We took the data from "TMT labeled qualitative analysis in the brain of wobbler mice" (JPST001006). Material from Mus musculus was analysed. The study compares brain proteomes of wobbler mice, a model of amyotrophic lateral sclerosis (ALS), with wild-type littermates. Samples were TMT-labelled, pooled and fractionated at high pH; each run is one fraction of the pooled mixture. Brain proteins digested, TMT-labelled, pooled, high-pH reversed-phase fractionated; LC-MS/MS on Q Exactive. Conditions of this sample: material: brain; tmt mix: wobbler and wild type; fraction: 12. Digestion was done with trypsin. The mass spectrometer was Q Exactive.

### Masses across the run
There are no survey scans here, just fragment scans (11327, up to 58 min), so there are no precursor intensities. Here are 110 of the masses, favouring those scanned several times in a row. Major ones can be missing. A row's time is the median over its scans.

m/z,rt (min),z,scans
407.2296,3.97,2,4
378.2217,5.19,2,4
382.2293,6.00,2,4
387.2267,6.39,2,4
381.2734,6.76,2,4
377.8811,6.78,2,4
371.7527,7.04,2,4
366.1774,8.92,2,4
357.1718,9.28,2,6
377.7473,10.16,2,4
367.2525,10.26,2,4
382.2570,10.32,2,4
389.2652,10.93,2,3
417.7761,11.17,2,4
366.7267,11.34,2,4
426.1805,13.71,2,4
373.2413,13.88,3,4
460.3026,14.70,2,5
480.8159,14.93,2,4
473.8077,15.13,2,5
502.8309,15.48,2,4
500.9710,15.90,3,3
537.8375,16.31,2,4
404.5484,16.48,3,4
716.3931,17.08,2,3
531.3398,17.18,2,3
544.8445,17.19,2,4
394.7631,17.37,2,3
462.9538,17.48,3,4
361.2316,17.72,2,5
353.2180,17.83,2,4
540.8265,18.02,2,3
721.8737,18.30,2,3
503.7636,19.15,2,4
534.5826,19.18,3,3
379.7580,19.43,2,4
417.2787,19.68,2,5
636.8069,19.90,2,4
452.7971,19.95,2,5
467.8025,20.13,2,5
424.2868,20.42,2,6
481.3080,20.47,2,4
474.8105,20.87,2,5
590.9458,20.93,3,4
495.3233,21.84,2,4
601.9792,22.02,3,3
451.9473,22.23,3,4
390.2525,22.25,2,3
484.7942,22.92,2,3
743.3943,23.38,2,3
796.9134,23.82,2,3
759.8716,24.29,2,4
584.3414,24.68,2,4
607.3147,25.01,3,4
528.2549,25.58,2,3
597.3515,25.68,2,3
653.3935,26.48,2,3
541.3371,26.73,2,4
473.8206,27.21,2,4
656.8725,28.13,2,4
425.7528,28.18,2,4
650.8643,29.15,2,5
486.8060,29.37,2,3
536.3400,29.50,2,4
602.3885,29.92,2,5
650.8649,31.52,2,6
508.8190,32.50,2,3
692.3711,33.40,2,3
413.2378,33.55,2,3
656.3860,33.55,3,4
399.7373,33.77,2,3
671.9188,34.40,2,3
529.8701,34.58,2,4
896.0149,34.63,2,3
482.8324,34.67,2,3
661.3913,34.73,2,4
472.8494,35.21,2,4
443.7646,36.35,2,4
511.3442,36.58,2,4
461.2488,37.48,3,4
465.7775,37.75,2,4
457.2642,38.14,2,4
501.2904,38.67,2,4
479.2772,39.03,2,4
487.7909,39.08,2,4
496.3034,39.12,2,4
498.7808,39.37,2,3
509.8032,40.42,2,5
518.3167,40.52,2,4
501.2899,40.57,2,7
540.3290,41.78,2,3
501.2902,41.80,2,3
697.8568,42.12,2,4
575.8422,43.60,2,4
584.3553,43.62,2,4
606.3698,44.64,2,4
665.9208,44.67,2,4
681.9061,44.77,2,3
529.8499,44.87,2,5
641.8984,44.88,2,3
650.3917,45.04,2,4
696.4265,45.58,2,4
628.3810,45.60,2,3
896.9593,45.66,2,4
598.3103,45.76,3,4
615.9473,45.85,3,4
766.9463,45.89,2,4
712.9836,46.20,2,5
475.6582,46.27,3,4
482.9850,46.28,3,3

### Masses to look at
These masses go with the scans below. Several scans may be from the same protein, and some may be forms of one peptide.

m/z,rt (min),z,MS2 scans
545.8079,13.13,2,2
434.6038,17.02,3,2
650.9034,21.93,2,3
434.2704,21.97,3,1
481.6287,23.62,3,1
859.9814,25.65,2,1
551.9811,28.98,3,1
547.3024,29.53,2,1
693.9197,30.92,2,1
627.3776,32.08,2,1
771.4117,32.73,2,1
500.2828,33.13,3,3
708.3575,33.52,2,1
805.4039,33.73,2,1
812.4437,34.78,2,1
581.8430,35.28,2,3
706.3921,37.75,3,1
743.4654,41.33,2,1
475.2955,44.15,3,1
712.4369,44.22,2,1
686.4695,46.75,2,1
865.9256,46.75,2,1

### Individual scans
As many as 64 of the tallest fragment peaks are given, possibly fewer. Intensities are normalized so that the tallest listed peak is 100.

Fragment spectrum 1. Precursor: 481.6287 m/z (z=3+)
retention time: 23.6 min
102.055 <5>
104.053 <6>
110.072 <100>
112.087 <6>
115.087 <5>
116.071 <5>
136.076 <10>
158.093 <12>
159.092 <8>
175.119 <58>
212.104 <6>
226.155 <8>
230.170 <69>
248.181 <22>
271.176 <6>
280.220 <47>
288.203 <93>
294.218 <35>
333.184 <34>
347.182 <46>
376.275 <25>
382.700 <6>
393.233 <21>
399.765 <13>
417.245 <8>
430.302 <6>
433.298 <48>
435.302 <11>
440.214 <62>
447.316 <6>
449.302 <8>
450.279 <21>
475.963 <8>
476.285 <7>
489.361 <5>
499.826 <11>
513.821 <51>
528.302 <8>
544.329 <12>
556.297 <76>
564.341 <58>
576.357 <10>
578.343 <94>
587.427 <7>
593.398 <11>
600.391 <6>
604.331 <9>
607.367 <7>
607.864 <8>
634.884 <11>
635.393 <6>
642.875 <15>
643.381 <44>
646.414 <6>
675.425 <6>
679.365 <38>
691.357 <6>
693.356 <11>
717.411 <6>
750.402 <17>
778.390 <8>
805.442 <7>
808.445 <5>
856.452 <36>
Best match: [TMT6plex]-K[TMT6plex]PNVEEIR 0.99
Source protein: Rho GTPase-activating protein 39 (Arhgap39, P59281)
Peak assignments: 102.055 (immonium E); 112.087 (immonium R-NH3); 158.093 (y1-NH3); 175.119 (y1); 230.170 (intact tag); 271.176 (y2-NH3); 288.203 (y2); 294.218 (b1++); 399.765 (b3++); 417.245 (y3); 440.214 (PNVE internal); 449.302 (b4++); 513.821 (b5++); 578.343 (b6++); 587.427 (b1); 634.884 (b7++); 856.452 (y7)
Likely interfering peptide: [TMT6plex]-YYHADMGK[TMT6plex] (3+), giving 376.275 (y1); 433.298 (y2); 556.297 (b2); 564.341 (y3); 679.365 (y4); 693.356 (b3); 750.402 (y5)

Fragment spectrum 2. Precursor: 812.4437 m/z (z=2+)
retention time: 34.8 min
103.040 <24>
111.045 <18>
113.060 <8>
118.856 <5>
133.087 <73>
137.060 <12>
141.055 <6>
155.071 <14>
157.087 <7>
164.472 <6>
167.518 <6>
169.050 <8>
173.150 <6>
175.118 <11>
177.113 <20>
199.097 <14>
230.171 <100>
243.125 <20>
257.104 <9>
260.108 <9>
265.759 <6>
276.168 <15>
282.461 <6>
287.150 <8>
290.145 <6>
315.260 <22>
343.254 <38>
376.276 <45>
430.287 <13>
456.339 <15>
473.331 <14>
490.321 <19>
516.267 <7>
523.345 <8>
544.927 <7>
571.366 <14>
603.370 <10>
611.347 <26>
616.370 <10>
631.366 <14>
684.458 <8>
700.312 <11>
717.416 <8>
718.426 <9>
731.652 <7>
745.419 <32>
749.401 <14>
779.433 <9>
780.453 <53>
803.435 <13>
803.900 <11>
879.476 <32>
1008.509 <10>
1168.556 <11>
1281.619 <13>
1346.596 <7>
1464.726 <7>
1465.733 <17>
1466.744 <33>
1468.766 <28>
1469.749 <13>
Best match: [TMT6plex]-LLC[Carbamidomethyl]EPYENK[TMT6plex] 0.99
Source protein: Prominin-1 (Prom1, O54990)
Peak assignments: 230.171 (intact tag); 315.260 (a1); 343.254 (b1); 376.276 (y1); 456.339 (b2); 490.321 (y2); 616.370 (b3); 717.416 (a4); 745.419 (b4); 803.435 (parent-H2O++); 879.476 (y5); 1008.509 (y6); 1168.556 (y7); 1281.619 (y8)

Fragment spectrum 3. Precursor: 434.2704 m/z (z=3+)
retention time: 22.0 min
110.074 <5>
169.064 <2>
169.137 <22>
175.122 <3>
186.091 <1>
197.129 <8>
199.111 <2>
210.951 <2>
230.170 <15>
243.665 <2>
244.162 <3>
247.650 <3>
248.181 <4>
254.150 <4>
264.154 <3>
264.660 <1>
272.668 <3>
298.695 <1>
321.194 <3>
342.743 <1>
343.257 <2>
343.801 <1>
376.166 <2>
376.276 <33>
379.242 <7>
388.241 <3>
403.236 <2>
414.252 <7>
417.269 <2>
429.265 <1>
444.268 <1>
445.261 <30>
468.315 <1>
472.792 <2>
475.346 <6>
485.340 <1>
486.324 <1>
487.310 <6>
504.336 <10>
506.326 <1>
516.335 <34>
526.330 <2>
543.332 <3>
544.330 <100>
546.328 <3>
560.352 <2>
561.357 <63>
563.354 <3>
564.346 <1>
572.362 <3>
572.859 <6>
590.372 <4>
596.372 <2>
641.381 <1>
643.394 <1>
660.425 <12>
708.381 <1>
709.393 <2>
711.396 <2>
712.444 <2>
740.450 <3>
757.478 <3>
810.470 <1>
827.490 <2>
Best match: [TMT6plex]-GTGVPVGQK[TMT6plex] 0.99
Source protein: Neurotrimin (Ntm, Q99PJ0)
Peak assignments: 197.129 (VP internal); 230.170 (intact tag); 254.150 (GVP internal); 272.668 (y3-NH3++); 376.276 (y1); 379.242 (y5++); 388.241 (b2); 417.269 (a3); 445.261 (b3); 486.324 (y2-H2O); 487.310 (y2-NH3); 504.336 (y2); 516.335 (a4); 544.330 (b4); 561.357 (y3); 641.381 (b5); 643.394 (y4-NH3); 660.425 (y4); 740.450 (b6); 757.478 (y5)

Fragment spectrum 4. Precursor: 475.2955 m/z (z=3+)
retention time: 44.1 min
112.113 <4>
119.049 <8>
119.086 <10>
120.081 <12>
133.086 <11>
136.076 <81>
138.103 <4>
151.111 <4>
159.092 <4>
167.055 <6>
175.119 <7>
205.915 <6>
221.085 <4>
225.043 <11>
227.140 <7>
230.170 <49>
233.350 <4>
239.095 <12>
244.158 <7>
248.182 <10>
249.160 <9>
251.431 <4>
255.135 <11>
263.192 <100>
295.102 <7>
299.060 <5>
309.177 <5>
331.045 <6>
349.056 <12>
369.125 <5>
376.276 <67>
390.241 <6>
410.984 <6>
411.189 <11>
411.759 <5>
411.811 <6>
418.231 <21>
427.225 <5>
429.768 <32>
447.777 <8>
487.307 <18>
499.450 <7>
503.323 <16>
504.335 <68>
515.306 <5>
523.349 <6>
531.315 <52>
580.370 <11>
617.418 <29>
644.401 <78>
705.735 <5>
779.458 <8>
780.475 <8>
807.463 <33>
Best match: [TMT6plex]-GMILYLQK[TMT6plex] 0.99
Source protein: PH and SEC7 domain-containing protein 1 (Psd, Q5DTT2)
Peak assignments: 136.076 (immonium Y); 230.170 (intact tag); 244.158 (y2-NH3++); 376.276 (y1); 390.241 (a2); 418.231 (b2); 487.307 (y2-NH3); 503.323 (a3); 504.335 (y2); 531.315 (b3); 617.418 (y3); 644.401 (b4); 780.475 (y4); 807.463 (b5)

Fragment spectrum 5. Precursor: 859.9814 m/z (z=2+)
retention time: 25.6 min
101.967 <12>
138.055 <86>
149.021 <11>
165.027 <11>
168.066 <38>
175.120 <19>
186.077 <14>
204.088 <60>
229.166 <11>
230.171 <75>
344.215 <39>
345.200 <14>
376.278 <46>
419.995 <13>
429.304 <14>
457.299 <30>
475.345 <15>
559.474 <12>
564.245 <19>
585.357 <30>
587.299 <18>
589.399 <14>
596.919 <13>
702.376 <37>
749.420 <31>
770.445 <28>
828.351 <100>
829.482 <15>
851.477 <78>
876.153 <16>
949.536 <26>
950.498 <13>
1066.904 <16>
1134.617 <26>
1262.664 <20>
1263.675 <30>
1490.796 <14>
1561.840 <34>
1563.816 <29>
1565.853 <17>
Best match: [TMT6plex]-NLQGQTVC[Carbamidomethyl]NVK[TMT6plex] 0.99
Source protein: MKIAA0225 protein (Nup205, Q6ZQG1)
Peak assignments: 230.171 (intact tag); 344.215 (b1); 376.278 (y1); 429.304 (a2); 457.299 (b2); 475.345 (y2); 585.357 (b3); 749.420 (y4); 770.445 (b5); 851.477 (parent-NH3++); 949.536 (y6); 1134.617 (y8); 1262.664 (y9); 1263.675 (y9 13C)

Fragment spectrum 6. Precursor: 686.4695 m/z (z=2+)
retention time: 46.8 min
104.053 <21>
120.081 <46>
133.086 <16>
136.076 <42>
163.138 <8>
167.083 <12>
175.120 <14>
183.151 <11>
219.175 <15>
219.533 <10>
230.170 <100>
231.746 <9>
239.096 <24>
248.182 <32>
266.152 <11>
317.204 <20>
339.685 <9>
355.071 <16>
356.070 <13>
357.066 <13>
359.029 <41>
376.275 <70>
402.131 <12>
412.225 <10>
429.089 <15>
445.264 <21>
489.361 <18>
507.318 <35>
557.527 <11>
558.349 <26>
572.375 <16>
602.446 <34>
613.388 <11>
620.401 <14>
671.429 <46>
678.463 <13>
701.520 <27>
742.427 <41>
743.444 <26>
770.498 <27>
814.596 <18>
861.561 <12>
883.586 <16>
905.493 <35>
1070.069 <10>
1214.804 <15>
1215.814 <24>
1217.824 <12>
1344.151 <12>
Best match: [TMT6plex]-SQLIVLLK[TMT6plex] 0.99
Source protein: H(+)/Cl(-) exchange transporter 7 (Clcn7, O70496)
Peak assignments: 230.170 (intact tag); 317.204 (b1); 376.275 (y1); 445.264 (b2); 489.361 (y2); 558.349 (b3); 602.446 (y3); 671.429 (b4); 701.520 (y4); 770.498 (b5); 814.596 (y5); 883.586 (b6)

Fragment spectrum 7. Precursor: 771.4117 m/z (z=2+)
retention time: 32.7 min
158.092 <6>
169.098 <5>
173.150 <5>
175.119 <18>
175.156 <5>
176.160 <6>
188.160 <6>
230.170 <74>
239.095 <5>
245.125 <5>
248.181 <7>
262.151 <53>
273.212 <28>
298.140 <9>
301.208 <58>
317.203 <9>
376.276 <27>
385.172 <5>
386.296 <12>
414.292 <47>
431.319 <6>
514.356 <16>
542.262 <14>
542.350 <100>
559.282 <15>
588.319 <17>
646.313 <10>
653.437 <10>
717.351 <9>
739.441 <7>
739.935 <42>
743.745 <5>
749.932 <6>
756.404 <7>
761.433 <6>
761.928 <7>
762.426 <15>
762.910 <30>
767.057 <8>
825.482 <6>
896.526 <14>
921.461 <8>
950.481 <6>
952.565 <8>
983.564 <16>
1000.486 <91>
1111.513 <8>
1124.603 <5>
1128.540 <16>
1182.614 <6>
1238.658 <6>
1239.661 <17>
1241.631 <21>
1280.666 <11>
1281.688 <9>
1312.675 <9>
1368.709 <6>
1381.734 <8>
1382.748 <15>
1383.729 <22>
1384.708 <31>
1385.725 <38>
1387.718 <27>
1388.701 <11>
Best match: [TMT6plex]-ALQPWASPAESR 0.99
Source protein: Myosin phosphatase Rho-interacting protein (Mprip, Q5SWZ5)
Peak assignments: 158.092 (y1-NH3); 169.098 (PA internal); 175.119 (y1); 230.170 (intact tag); 245.125 (y2-NH3); 262.151 (y2); 273.212 (a1); 298.140 (PAE internal); 301.208 (b1); 385.172 (SPAE internal); 386.296 (a2); 414.292 (b2); 514.356 (a3); 542.262 (y5-NH3); 542.350 (b3); 559.282 (y5); 646.313 (y6); 717.351 (y7); 762.910 (parent-NH3++); 825.482 (b5); 896.526 (b6); 983.564 (b7); 1000.486 (y9); 1111.513 (y10-NH3); 1128.540 (y10); 1241.631 (y11)

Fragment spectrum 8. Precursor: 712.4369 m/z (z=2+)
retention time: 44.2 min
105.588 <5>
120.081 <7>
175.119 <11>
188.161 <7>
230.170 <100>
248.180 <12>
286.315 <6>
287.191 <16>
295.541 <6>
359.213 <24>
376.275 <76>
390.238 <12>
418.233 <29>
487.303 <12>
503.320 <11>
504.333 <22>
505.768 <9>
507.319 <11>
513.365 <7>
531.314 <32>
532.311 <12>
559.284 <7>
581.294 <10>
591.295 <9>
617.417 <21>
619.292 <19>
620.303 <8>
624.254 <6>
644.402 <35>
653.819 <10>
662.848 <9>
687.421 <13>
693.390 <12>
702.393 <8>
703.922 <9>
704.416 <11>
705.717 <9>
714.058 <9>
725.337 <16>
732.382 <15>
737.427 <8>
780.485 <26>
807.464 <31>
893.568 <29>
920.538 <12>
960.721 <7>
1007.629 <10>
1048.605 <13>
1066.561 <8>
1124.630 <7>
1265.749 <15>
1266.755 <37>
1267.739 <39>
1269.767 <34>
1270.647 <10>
The same neutral mass as scan 4, at another charge and at about the same time. Recurring here: that scan's b2, b3, b4, b5, y1, y2, y3 and y4.
Best match: [TMT6plex]-GMILYLQK[TMT6plex] 0.99
Source protein: PH and SEC7 domain-containing protein 1 (Psd, Q5DTT2)
Peak assignments: 230.170 (intact tag); 287.191 (b1); 376.275 (y1); 390.238 (a2); 418.233 (b2); 487.303 (y2-NH3); 503.320 (a3); 504.333 (y2); 531.314 (b3); 617.417 (y3); 644.402 (b4); 703.922 (parent-NH3++); 780.485 (y4); 807.464 (b5); 893.568 (y5); 920.538 (b6); 1048.605 (b7)

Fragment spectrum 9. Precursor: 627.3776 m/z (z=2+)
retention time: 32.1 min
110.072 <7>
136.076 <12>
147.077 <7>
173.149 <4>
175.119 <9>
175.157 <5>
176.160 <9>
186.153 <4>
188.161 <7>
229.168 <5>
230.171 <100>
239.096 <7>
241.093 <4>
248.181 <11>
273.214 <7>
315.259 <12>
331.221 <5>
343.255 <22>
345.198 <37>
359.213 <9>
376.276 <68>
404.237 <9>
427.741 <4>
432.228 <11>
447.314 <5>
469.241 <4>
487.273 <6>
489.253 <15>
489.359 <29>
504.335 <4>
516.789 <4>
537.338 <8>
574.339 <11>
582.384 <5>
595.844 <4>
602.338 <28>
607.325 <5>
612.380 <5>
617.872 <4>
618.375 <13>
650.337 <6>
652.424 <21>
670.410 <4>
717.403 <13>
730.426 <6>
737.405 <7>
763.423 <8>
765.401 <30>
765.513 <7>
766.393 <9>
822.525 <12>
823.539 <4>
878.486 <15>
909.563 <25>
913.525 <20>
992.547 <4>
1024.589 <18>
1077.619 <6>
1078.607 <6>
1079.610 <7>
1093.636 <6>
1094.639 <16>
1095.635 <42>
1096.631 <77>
Best match: [TMT6plex]-DSGLYLK[TMT6plex] 0.99
Source protein: Protein VAC14 homolog (Vac14, Q80WQ2)
Peak assignments: 136.076 (immonium Y); 230.171 (intact tag); 345.198 (b1); 376.276 (y1); 404.237 (a2); 432.228 (b2); 489.253 (b3); 489.359 (y2); 574.339 (a4); 602.338 (b4); 618.375 (parent-H2O++); 652.424 (y3); 737.405 (a5); 765.401 (b5); 765.513 (y4); 822.525 (y5); 878.486 (b6); 909.563 (y6)

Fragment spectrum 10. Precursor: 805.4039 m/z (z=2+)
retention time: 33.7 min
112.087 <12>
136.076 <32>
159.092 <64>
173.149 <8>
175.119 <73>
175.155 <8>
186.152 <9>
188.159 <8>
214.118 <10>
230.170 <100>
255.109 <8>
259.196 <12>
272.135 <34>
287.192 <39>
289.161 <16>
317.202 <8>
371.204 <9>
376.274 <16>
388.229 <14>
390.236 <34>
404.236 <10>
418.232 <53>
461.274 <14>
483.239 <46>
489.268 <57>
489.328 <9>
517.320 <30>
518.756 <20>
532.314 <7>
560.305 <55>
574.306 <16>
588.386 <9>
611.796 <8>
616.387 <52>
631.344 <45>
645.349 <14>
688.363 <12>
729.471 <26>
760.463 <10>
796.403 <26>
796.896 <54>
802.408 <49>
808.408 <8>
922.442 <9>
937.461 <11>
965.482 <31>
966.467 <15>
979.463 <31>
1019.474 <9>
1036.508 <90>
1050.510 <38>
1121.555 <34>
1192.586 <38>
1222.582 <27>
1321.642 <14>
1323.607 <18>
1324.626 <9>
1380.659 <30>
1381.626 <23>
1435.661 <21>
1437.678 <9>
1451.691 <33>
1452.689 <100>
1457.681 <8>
Best match: [TMT6plex]-GMAAAGNYAWVNR 0.99
Source protein: RNA-splicing ligase RtcB homolog (Rtcb, Q99LF4)
Peak assignments: 112.087 (immonium R-NH3); 136.076 (immonium Y); 159.092 (immonium W); 175.119 (y1); 214.118 (VN internal); 230.170 (intact tag); 259.196 (a1); 272.135 (y2-NH3); 287.192 (b1); 289.161 (y2); 371.204 (y3-NH3); 388.229 (y3); 390.236 (a2); 418.232 (b2); 461.274 (a3); 489.268 (b3); 532.314 (a4); 560.305 (b4); 574.306 (y4); 631.344 (b5); 645.349 (y5); 688.363 (b6); 796.403 (parent-H2O++); 796.896 (parent-NH3++); 802.408 (b7); 808.408 (y6); 922.442 (y7); 965.482 (b8); 979.463 (y8); 1019.474 (b9-NH3); 1036.508 (b9); 1050.510 (y9); 1121.555 (y10); 1192.586 (y11); 1222.582 (b10); 1321.642 (b11); 1323.607 (y12)

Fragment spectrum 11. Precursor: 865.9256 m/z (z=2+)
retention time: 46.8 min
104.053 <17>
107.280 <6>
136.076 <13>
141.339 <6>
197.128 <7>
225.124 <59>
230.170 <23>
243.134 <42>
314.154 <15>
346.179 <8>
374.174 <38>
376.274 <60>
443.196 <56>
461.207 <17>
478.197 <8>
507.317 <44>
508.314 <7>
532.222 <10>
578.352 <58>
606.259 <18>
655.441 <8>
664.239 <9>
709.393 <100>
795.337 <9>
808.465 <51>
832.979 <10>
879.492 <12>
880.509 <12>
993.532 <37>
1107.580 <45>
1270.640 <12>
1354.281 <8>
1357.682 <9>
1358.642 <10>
Best match: [Acetyl]-SIMSYNGGAVMAMK[TMT6plex] 0.99
Source protein: Proteasome subunit beta type-3 (Psmb3, Q9R1P1)
Peak assignments: 104.053 (immonium M); 136.076 (immonium Y); 225.124 (b2-H2O); 230.170 (intact tag); 243.134 (b2); 346.179 (a3); 374.174 (b3); 376.274 (y1); 443.196 (b4-H2O); 461.207 (b4); 507.317 (y2); 578.352 (y3); 606.259 (b5-H2O); 709.393 (y4); 795.337 (b7); 808.465 (y5); 879.492 (y6); 993.532 (y8); 1107.580 (y9); 1270.640 (y10); 1357.682 (y11)

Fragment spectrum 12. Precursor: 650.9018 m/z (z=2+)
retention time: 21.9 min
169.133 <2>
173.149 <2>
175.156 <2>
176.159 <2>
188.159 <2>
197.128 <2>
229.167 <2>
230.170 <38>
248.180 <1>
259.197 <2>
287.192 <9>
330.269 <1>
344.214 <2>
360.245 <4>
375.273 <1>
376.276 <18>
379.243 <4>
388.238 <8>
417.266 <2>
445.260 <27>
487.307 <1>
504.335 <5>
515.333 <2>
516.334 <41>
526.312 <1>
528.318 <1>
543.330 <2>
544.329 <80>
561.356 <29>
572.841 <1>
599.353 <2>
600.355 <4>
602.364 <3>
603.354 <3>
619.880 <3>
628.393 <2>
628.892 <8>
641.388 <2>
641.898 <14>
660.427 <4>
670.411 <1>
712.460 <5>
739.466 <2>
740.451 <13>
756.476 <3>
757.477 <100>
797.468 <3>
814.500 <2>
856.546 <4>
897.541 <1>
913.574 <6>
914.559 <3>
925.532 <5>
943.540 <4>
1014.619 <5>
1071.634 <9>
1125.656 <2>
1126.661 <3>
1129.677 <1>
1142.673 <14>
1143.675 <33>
Same neutral mass as scan 3, in a different charge state and at about the same time. Recurring here: that scan's b5, b6, y1, y2, y3, y4, y5 and y5++.
Best match: [TMT6plex]-GTGVPVGQK[TMT6plex] 0.99
Source protein: Neurotrimin (Ntm, Q99PJ0)
Peak assignments: 169.133 (VP-CO internal); 197.128 (VP internal); 230.170 (intact tag); 259.197 (a1); 287.192 (b1); 360.245 (a2); 376.276 (y1); 379.243 (y5++); 388.238 (b2); 417.266 (a3); 445.260 (b3); 487.307 (y2-NH3); 504.335 (y2); 516.334 (a4); 544.329 (b4); 561.356 (y3); 641.388 (b5); 641.898 (parent-H2O++); 660.427 (y4); 712.460 (a6); 740.451 (b6); 757.477 (y5); 797.468 (b7); 856.546 (y6); 897.541 (a8); 913.574 (y7); 925.532 (b8); 1014.619 (y8)

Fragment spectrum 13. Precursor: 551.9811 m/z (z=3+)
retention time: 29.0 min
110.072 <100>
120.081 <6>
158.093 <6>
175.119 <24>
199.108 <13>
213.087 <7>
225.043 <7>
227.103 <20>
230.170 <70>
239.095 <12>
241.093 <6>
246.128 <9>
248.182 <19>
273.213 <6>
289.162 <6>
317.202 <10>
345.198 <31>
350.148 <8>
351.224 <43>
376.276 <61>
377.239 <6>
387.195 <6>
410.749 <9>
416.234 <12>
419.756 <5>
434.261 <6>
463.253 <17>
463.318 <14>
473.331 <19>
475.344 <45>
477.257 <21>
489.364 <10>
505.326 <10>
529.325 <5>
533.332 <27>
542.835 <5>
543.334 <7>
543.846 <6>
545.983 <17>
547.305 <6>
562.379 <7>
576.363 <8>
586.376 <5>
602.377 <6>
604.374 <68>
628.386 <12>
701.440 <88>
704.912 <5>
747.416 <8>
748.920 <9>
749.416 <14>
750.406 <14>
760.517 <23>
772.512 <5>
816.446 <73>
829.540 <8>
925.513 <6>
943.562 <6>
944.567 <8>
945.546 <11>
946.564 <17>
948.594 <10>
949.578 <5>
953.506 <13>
Best match: [TMT6plex]-FGVAPDHPEVK[TMT6plex] 0.99
Source protein: NADPH:adrenodoxin oxidoreductase, mitochondrial (Fdxr, Q61578)
Peak assignments: 110.072 (immonium H); 120.081 (immonium F); 199.108 (PE-CO internal); 213.087 (PD internal); 227.103 (PE internal); 230.170 (intact tag); 350.148 (PDH internal); 351.224 (y4++); 376.276 (y1); 377.239 (b1); 410.749 (y5-H2O++); 419.756 (y5++); 434.261 (b2); 475.344 (y2); 477.257 (b7++); 533.332 (b3); 545.983 (parent-H2O+++); 586.376 (y3-H2O); 701.440 (y4); 816.446 (b6); 925.513 (a7); 953.506 (b7)

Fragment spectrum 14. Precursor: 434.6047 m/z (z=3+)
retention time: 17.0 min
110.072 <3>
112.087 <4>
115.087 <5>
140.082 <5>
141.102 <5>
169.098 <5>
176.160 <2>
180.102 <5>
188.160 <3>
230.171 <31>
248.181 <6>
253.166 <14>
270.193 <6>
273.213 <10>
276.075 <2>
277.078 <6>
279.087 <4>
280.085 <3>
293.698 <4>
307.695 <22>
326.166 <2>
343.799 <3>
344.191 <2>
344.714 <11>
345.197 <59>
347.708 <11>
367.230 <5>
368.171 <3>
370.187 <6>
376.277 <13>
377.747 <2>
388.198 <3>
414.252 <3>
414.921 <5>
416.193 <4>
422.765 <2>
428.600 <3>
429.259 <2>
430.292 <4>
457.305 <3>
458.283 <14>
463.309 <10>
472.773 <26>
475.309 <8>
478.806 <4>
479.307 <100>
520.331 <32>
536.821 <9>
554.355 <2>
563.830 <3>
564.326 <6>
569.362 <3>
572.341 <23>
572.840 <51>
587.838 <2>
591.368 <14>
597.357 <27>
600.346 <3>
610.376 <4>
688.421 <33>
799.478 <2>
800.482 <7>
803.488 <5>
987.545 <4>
Best match: [TMT6plex]-DLRPAGSK[TMT6plex] 0.99
Source protein: Very-long-chain enoyl-CoA reductase (Tecr, Q9CY27)
Peak assignments: 112.087 (immonium R-NH3); 141.102 (PA-CO internal); 169.098 (PA internal); 230.171 (intact tag); 270.193 (LR internal); 307.695 (b3++); 344.714 (y5++); 345.197 (b1); 347.708 (b4-NH3++); 376.277 (y1); 414.252 (y6-NH3++); 422.765 (y6++); 428.600 (parent-H2O+++); 430.292 (a2); 458.283 (b2); 463.309 (y2); 479.307 (y7++); 520.331 (y3); 591.368 (y4); 597.357 (b3-NH3); 688.421 (y5)

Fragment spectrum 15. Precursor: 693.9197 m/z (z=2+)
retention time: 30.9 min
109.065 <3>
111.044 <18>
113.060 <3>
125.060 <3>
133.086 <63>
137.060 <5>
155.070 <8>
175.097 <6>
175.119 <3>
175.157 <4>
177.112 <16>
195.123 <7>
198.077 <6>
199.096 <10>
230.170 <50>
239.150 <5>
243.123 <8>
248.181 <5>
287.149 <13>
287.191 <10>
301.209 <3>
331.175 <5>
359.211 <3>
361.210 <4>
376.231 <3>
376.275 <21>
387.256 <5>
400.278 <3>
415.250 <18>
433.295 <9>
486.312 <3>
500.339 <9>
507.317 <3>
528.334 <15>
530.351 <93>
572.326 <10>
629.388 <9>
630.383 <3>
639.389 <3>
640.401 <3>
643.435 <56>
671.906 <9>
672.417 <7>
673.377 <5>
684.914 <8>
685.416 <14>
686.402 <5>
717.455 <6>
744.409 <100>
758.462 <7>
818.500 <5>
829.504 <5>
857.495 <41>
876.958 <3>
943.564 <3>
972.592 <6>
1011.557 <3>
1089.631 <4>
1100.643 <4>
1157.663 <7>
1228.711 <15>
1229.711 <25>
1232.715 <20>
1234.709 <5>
Best match: [TMT6plex]-GQLTDIPGK[TMT6plex] 0.99
Source protein: Lysophospholipid acyltransferase 5 (Lpcat3, Q91V01)
Peak assignments: 230.170 (intact tag); 287.191 (b1); 376.275 (y1); 387.256 (a2); 415.250 (b2); 433.295 (y2); 500.339 (a3); 528.334 (b3); 530.351 (y3); 629.388 (b4); 643.435 (y4); 684.914 (parent-H2O++); 685.416 (parent-NH3++); 744.409 (b5); 758.462 (y5); 857.495 (b6); 972.592 (y7); 1011.557 (b8); 1100.643 (y8)

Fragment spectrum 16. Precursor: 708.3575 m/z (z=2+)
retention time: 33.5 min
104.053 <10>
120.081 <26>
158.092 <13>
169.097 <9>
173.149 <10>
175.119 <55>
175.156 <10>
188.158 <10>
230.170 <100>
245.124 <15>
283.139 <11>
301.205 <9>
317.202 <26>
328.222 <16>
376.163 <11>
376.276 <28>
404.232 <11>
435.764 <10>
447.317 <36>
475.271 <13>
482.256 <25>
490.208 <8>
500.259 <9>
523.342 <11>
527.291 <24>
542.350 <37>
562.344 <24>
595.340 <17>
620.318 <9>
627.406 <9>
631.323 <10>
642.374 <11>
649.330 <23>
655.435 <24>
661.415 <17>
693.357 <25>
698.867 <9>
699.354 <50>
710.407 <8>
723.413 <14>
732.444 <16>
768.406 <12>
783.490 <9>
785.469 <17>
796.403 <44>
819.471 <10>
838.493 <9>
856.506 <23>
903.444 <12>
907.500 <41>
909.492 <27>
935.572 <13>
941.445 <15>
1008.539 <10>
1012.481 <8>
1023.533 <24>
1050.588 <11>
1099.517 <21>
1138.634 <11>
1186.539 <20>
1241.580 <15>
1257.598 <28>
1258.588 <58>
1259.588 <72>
Best match: [TMT6plex]-SSASSFLNMSR 0.99
Source protein: AarF domain-containing protein kinase 1 (Adck1, Q9D0L4)
Peak assignments: 104.053 (immonium M); 120.081 (immonium F); 158.092 (y1-NH3); 175.119 (y1); 230.170 (intact tag); 245.124 (y2-NH3); 317.202 (b1); 376.163 (y3-NH3); 404.232 (b2); 475.271 (b3); 490.208 (y4-NH3); 620.318 (y5); 631.323 (b5-H2O); 649.330 (b5); 699.354 (parent-H2O++); 768.406 (a6); 796.403 (b6); 909.492 (b7); 941.445 (y8); 1012.481 (y9); 1023.533 (b8); 1099.517 (y10); 1241.580 (b10)

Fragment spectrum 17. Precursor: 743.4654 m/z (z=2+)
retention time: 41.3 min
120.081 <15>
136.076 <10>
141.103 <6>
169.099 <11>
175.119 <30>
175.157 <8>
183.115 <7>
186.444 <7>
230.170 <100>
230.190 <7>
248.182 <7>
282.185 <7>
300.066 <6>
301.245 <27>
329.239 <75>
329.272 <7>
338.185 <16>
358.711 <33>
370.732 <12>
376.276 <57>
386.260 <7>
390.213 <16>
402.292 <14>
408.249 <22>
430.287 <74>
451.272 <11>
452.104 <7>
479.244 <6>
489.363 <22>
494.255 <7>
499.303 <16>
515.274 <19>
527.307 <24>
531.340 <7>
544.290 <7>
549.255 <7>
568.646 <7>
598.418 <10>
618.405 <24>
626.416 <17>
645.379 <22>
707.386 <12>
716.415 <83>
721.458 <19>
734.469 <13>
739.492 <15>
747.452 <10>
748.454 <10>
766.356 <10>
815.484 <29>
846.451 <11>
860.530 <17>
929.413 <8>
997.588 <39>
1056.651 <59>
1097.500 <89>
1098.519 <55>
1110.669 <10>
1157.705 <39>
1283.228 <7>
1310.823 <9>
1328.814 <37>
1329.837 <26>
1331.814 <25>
Best match: [TMT6plex]-VTPVLEEIK[TMT6plex] 0.99
Source protein: Prominin-1 (Prom1, O54990)
Peak assignments: 230.170 (intact tag); 301.245 (a1); 329.239 (b1); 376.276 (y1); 402.292 (a2); 430.287 (b2); 489.363 (y2); 598.418 (a4); 618.405 (y3); 626.416 (b4); 734.469 (parent-H2O++); 739.492 (b5); 747.452 (y4); 860.530 (y5); 997.588 (b7); 1056.651 (y7); 1110.669 (b8); 1157.705 (y8)

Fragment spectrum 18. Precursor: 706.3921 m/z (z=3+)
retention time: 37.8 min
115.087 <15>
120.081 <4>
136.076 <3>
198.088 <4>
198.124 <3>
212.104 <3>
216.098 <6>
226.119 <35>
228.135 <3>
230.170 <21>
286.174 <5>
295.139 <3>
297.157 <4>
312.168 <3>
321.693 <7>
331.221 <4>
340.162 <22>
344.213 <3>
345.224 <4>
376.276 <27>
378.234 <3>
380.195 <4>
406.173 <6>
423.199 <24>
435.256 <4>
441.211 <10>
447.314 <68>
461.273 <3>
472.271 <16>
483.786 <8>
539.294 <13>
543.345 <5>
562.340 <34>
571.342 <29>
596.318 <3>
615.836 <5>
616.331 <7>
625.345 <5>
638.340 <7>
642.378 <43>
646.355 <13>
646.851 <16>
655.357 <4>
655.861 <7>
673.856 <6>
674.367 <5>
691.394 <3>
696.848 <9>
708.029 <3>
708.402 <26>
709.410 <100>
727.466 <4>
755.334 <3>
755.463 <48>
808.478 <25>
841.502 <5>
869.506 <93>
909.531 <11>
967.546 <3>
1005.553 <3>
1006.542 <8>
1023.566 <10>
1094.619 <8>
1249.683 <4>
Best match: [TMT6plex]-NQVALNPQNTVFDAK[TMT6plex] 0.99
Source protein: Heat shock 70 kDa protein 1A (Hspa1a, Q61696) (or a close relative)
Peak assignments: 120.081 (immonium F); 198.088 (NT-H2O internal); 198.124 (PQ-CO internal); 212.104 (NP internal); 216.098 (NT internal); 226.119 (PQ internal); 228.135 (QV internal); 230.170 (intact tag); 340.162 (NPQ internal); 344.213 (b1); 376.276 (y1); 441.211 (PQNT internal); 447.314 (y2); 472.271 (b2); 543.345 (a3); 562.340 (y3); 571.342 (b3); 615.836 (y9-H2O++); 616.331 (y9-NH3++); 642.378 (b4); 691.394 (y4-H2O); 709.410 (y4); 727.466 (a5); 755.463 (b5); 808.478 (y5); 869.506 (b6); 909.531 (y6); 1005.553 (y7-H2O); 1006.542 (y7-NH3); 1023.566 (y7); 1094.619 (b8)

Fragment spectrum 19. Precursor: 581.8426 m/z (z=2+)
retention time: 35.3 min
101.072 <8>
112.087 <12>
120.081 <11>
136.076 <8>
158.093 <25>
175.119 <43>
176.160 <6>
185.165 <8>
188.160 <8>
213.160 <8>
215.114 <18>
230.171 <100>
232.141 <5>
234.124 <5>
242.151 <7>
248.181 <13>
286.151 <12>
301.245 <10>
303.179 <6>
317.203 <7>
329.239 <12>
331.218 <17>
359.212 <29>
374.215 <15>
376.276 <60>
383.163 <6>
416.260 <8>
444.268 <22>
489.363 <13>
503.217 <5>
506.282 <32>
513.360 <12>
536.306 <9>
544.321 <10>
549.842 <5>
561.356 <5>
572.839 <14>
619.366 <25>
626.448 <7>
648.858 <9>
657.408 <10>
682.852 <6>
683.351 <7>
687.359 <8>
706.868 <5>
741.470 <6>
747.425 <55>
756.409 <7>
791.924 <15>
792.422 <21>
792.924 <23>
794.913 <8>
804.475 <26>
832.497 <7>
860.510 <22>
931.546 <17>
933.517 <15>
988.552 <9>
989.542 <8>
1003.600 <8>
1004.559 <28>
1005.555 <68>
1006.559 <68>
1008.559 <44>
Best match: [TMT6plex]-EFIQLAGR 0.99
Source protein: Protein VAC14 homolog (Vac14, Q80WQ2)
Peak assignments: 101.072 (immonium Q); 112.087 (immonium R-NH3); 120.081 (immonium F); 158.093 (y1-NH3); 175.119 (y1); 215.114 (y2-NH3); 230.171 (intact tag); 232.141 (y2); 242.151 (LAG internal); 286.151 (y3-NH3); 303.179 (y3); 331.218 (a1); 359.212 (b1); 416.260 (y4); 506.282 (b2); 544.321 (y5); 572.839 (parent-H2O++); 619.366 (b3); 657.408 (y6); 747.425 (b4); 804.475 (y7); 860.510 (b5); 931.546 (b6)

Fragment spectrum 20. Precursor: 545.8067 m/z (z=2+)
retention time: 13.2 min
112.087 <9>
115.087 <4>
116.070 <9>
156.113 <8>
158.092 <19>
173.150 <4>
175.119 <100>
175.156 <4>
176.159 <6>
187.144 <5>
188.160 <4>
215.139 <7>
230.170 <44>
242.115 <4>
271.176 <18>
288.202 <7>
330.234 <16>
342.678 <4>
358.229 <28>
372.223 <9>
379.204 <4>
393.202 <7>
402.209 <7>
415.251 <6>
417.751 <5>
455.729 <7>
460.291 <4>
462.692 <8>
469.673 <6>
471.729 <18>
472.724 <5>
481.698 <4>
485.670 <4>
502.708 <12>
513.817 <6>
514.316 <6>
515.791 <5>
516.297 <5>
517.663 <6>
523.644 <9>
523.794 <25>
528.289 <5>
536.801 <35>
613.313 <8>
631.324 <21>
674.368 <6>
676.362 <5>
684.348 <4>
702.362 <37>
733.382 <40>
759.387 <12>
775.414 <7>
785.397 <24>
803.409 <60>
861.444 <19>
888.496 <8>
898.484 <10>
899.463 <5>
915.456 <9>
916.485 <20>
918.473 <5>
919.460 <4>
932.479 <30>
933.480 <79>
Best match: [TMT6plex]-QGESATLR 0.99
Source protein: Neurotrimin (Ntm, Q99PJ0)
Peak assignments: 112.087 (immonium R-NH3); 158.092 (y1-NH3); 175.119 (y1); 187.144 (TL-CO internal); 215.139 (TL internal); 230.170 (intact tag); 271.176 (y2-NH3); 288.202 (y2); 330.234 (a1); 358.229 (b1); 372.223 (y3-NH3); 415.251 (b2); 460.291 (y4); 516.297 (a3); 536.801 (parent-H2O++); 613.313 (b4-H2O); 631.324 (b4); 674.368 (a5); 676.362 (y6); 684.348 (b5-H2O); 702.362 (b5); 733.382 (y7); 775.414 (a6); 785.397 (b6-H2O); 803.409 (b6); 888.496 (a7); 898.484 (b7-H2O); 899.463 (b7-NH3); 916.485 (b7)

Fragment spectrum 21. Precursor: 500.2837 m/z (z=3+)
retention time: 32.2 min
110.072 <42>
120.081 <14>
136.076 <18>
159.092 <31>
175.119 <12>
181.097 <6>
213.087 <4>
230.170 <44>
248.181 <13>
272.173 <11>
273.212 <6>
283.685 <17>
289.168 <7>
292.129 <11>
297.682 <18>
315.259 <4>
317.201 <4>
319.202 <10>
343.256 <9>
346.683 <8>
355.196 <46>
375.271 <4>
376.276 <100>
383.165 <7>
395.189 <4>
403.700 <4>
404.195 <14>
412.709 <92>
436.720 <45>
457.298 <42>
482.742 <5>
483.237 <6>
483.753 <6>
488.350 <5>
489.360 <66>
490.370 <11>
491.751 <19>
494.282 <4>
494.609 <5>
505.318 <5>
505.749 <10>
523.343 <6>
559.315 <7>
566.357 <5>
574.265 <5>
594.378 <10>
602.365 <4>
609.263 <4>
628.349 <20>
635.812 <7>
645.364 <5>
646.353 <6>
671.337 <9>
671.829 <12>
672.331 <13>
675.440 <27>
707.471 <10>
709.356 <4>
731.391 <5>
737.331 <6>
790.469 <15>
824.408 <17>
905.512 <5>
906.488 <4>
Best match: [TMT6plex]-LNHN[Deamidated]DWIK[TMT6plex] 0.99
Source protein: V-type proton ATPase subunit C 1 (Atp6v1c1, Q9Z1G3)
Peak assignments: 110.072 (immonium H); 159.092 (immonium W); 230.170 (intact tag); 289.168 (b3-NH3++); 297.682 (b3++); 315.259 (a1); 343.256 (b1); 346.683 (b4-NH3++); 355.196 (b4++); 376.276 (y1); 403.700 (b5-H2O++); 404.195 (b5-NH3++); 412.709 (b5++); 457.298 (b2); 489.360 (y2); 494.282 (parent-H2O+++); 494.609 (parent-NH3+++); 505.749 (b6++); 566.357 (a3); 675.440 (y3); 790.469 (y4); 824.408 (b5)

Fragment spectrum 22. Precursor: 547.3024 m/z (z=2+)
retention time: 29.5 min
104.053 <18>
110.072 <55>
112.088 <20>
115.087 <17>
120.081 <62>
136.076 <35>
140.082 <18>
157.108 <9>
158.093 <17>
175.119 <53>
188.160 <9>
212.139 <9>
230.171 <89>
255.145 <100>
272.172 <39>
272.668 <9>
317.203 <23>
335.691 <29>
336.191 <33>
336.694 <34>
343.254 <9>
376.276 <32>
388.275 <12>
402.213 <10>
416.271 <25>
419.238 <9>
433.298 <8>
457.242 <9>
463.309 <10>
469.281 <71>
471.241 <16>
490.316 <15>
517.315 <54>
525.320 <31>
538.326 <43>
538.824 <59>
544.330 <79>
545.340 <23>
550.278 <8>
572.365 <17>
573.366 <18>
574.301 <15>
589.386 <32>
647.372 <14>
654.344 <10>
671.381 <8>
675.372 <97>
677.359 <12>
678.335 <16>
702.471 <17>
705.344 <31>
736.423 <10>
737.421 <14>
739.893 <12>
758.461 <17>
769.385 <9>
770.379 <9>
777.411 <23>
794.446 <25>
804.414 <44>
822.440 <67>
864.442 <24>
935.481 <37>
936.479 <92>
Best match: [TMT6plex]-SVQMFPR 0.99
Source protein: Beta-hexosaminidase subunit beta (Hexb, P20060)
Peak assignments: 104.053 (immonium M); 112.088 (immonium R-NH3); 120.081 (immonium F); 157.108 (y1-H2O); 158.093 (y1-NH3); 175.119 (y1); 230.171 (intact tag); 255.145 (y2-NH3); 272.172 (y2); 317.203 (b1); 388.275 (a2); 402.213 (y3-NH3); 416.271 (b2); 419.238 (y3); 544.330 (b3); 550.278 (y4); 647.372 (a4); 675.372 (b4); 678.335 (y5); 777.411 (y6); 794.446 (a5); 822.440 (b5)

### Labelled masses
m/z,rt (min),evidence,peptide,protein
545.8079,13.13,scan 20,[TMT6plex]-QGESATLR,Ntm
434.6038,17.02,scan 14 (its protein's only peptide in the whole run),[TMT6plex]-DLRPAGSK[TMT6plex],Tecr (rests on one peptide)
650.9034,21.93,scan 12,[TMT6plex]-GTGVPVGQK[TMT6plex],Ntm
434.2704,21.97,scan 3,[TMT6plex]-GTGVPVGQK[TMT6plex],Ntm
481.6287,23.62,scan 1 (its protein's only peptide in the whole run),[TMT6plex]-K[TMT6plex]PNVEEIR,Arhgap39 (rests on one peptide)
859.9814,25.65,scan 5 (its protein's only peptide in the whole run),[TMT6plex]-NLQGQTVC[Carbamidomethyl]NVK[TMT6plex],Nup205 (rests on one peptide)
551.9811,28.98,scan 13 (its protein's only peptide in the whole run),[TMT6plex]-FGVAPDHPEVK[TMT6plex],Fdxr (rests on one peptide)
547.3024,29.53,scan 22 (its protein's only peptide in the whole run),[TMT6plex]-SVQMFPR,Hexb (rests on one peptide)
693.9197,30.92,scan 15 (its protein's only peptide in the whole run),[TMT6plex]-GQLTDIPGK[TMT6plex],Lpcat3 (rests on one peptide)
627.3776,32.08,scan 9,[TMT6plex]-DSGLYLK[TMT6plex],Vac14
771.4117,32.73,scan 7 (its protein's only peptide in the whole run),[TMT6plex]-ALQPWASPAESR,Mprip (rests on one peptide)
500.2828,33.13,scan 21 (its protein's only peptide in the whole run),[TMT6plex]-LNHN[Deamidated]DWIK[TMT6plex],Atp6v1c1 (rests on one peptide)
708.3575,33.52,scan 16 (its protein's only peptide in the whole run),[TMT6plex]-SSASSFLNMSR,Adck1 (rests on one peptide)
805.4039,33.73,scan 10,[TMT6plex]-GMAAAGNYAWVNR,Rtcb
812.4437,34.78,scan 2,[TMT6plex]-LLC[Carbamidomethyl]EPYENK[TMT6plex],Prom1
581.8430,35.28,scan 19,[TMT6plex]-EFIQLAGR,Vac14
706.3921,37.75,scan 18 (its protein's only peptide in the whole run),[TMT6plex]-NQVALNPQNTVFDAK[TMT6plex],Hspa1a (or a close relative) (rests on one peptide)
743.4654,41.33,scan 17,[TMT6plex]-VTPVLEEIK[TMT6plex],Prom1
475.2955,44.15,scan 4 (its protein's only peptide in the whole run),[TMT6plex]-GMILYLQK[TMT6plex],Psd (rests on one peptide)
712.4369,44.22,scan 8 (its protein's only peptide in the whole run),[TMT6plex]-GMILYLQK[TMT6plex],Psd (rests on one peptide)
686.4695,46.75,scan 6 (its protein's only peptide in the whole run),[TMT6plex]-SQLIVLLK[TMT6plex],Clcn7 (rests on one peptide)
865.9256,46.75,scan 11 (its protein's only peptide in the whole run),[Acetyl]-SIMSYNGGAVMAMK[TMT6plex],Psmb3 (rests on one peptide)

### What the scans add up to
- Scans 2 and 17: 2 peptides of Prominin-1 (Prom1, O54990). These scans cover residues 250-258 and 515-523 of its 867 residues.
- Scans 3, 12 and 20: 2 peptides of Neurotrimin (Ntm, Q99PJ0). These scans cover residues 49-56 and 230-238 of its 344 residues.
- Scans 9 and 19: 2 peptides of Protein VAC14 homolog (Vac14, Q80WQ2). These scans cover residues 86-92 and 284-291 of its 782 residues.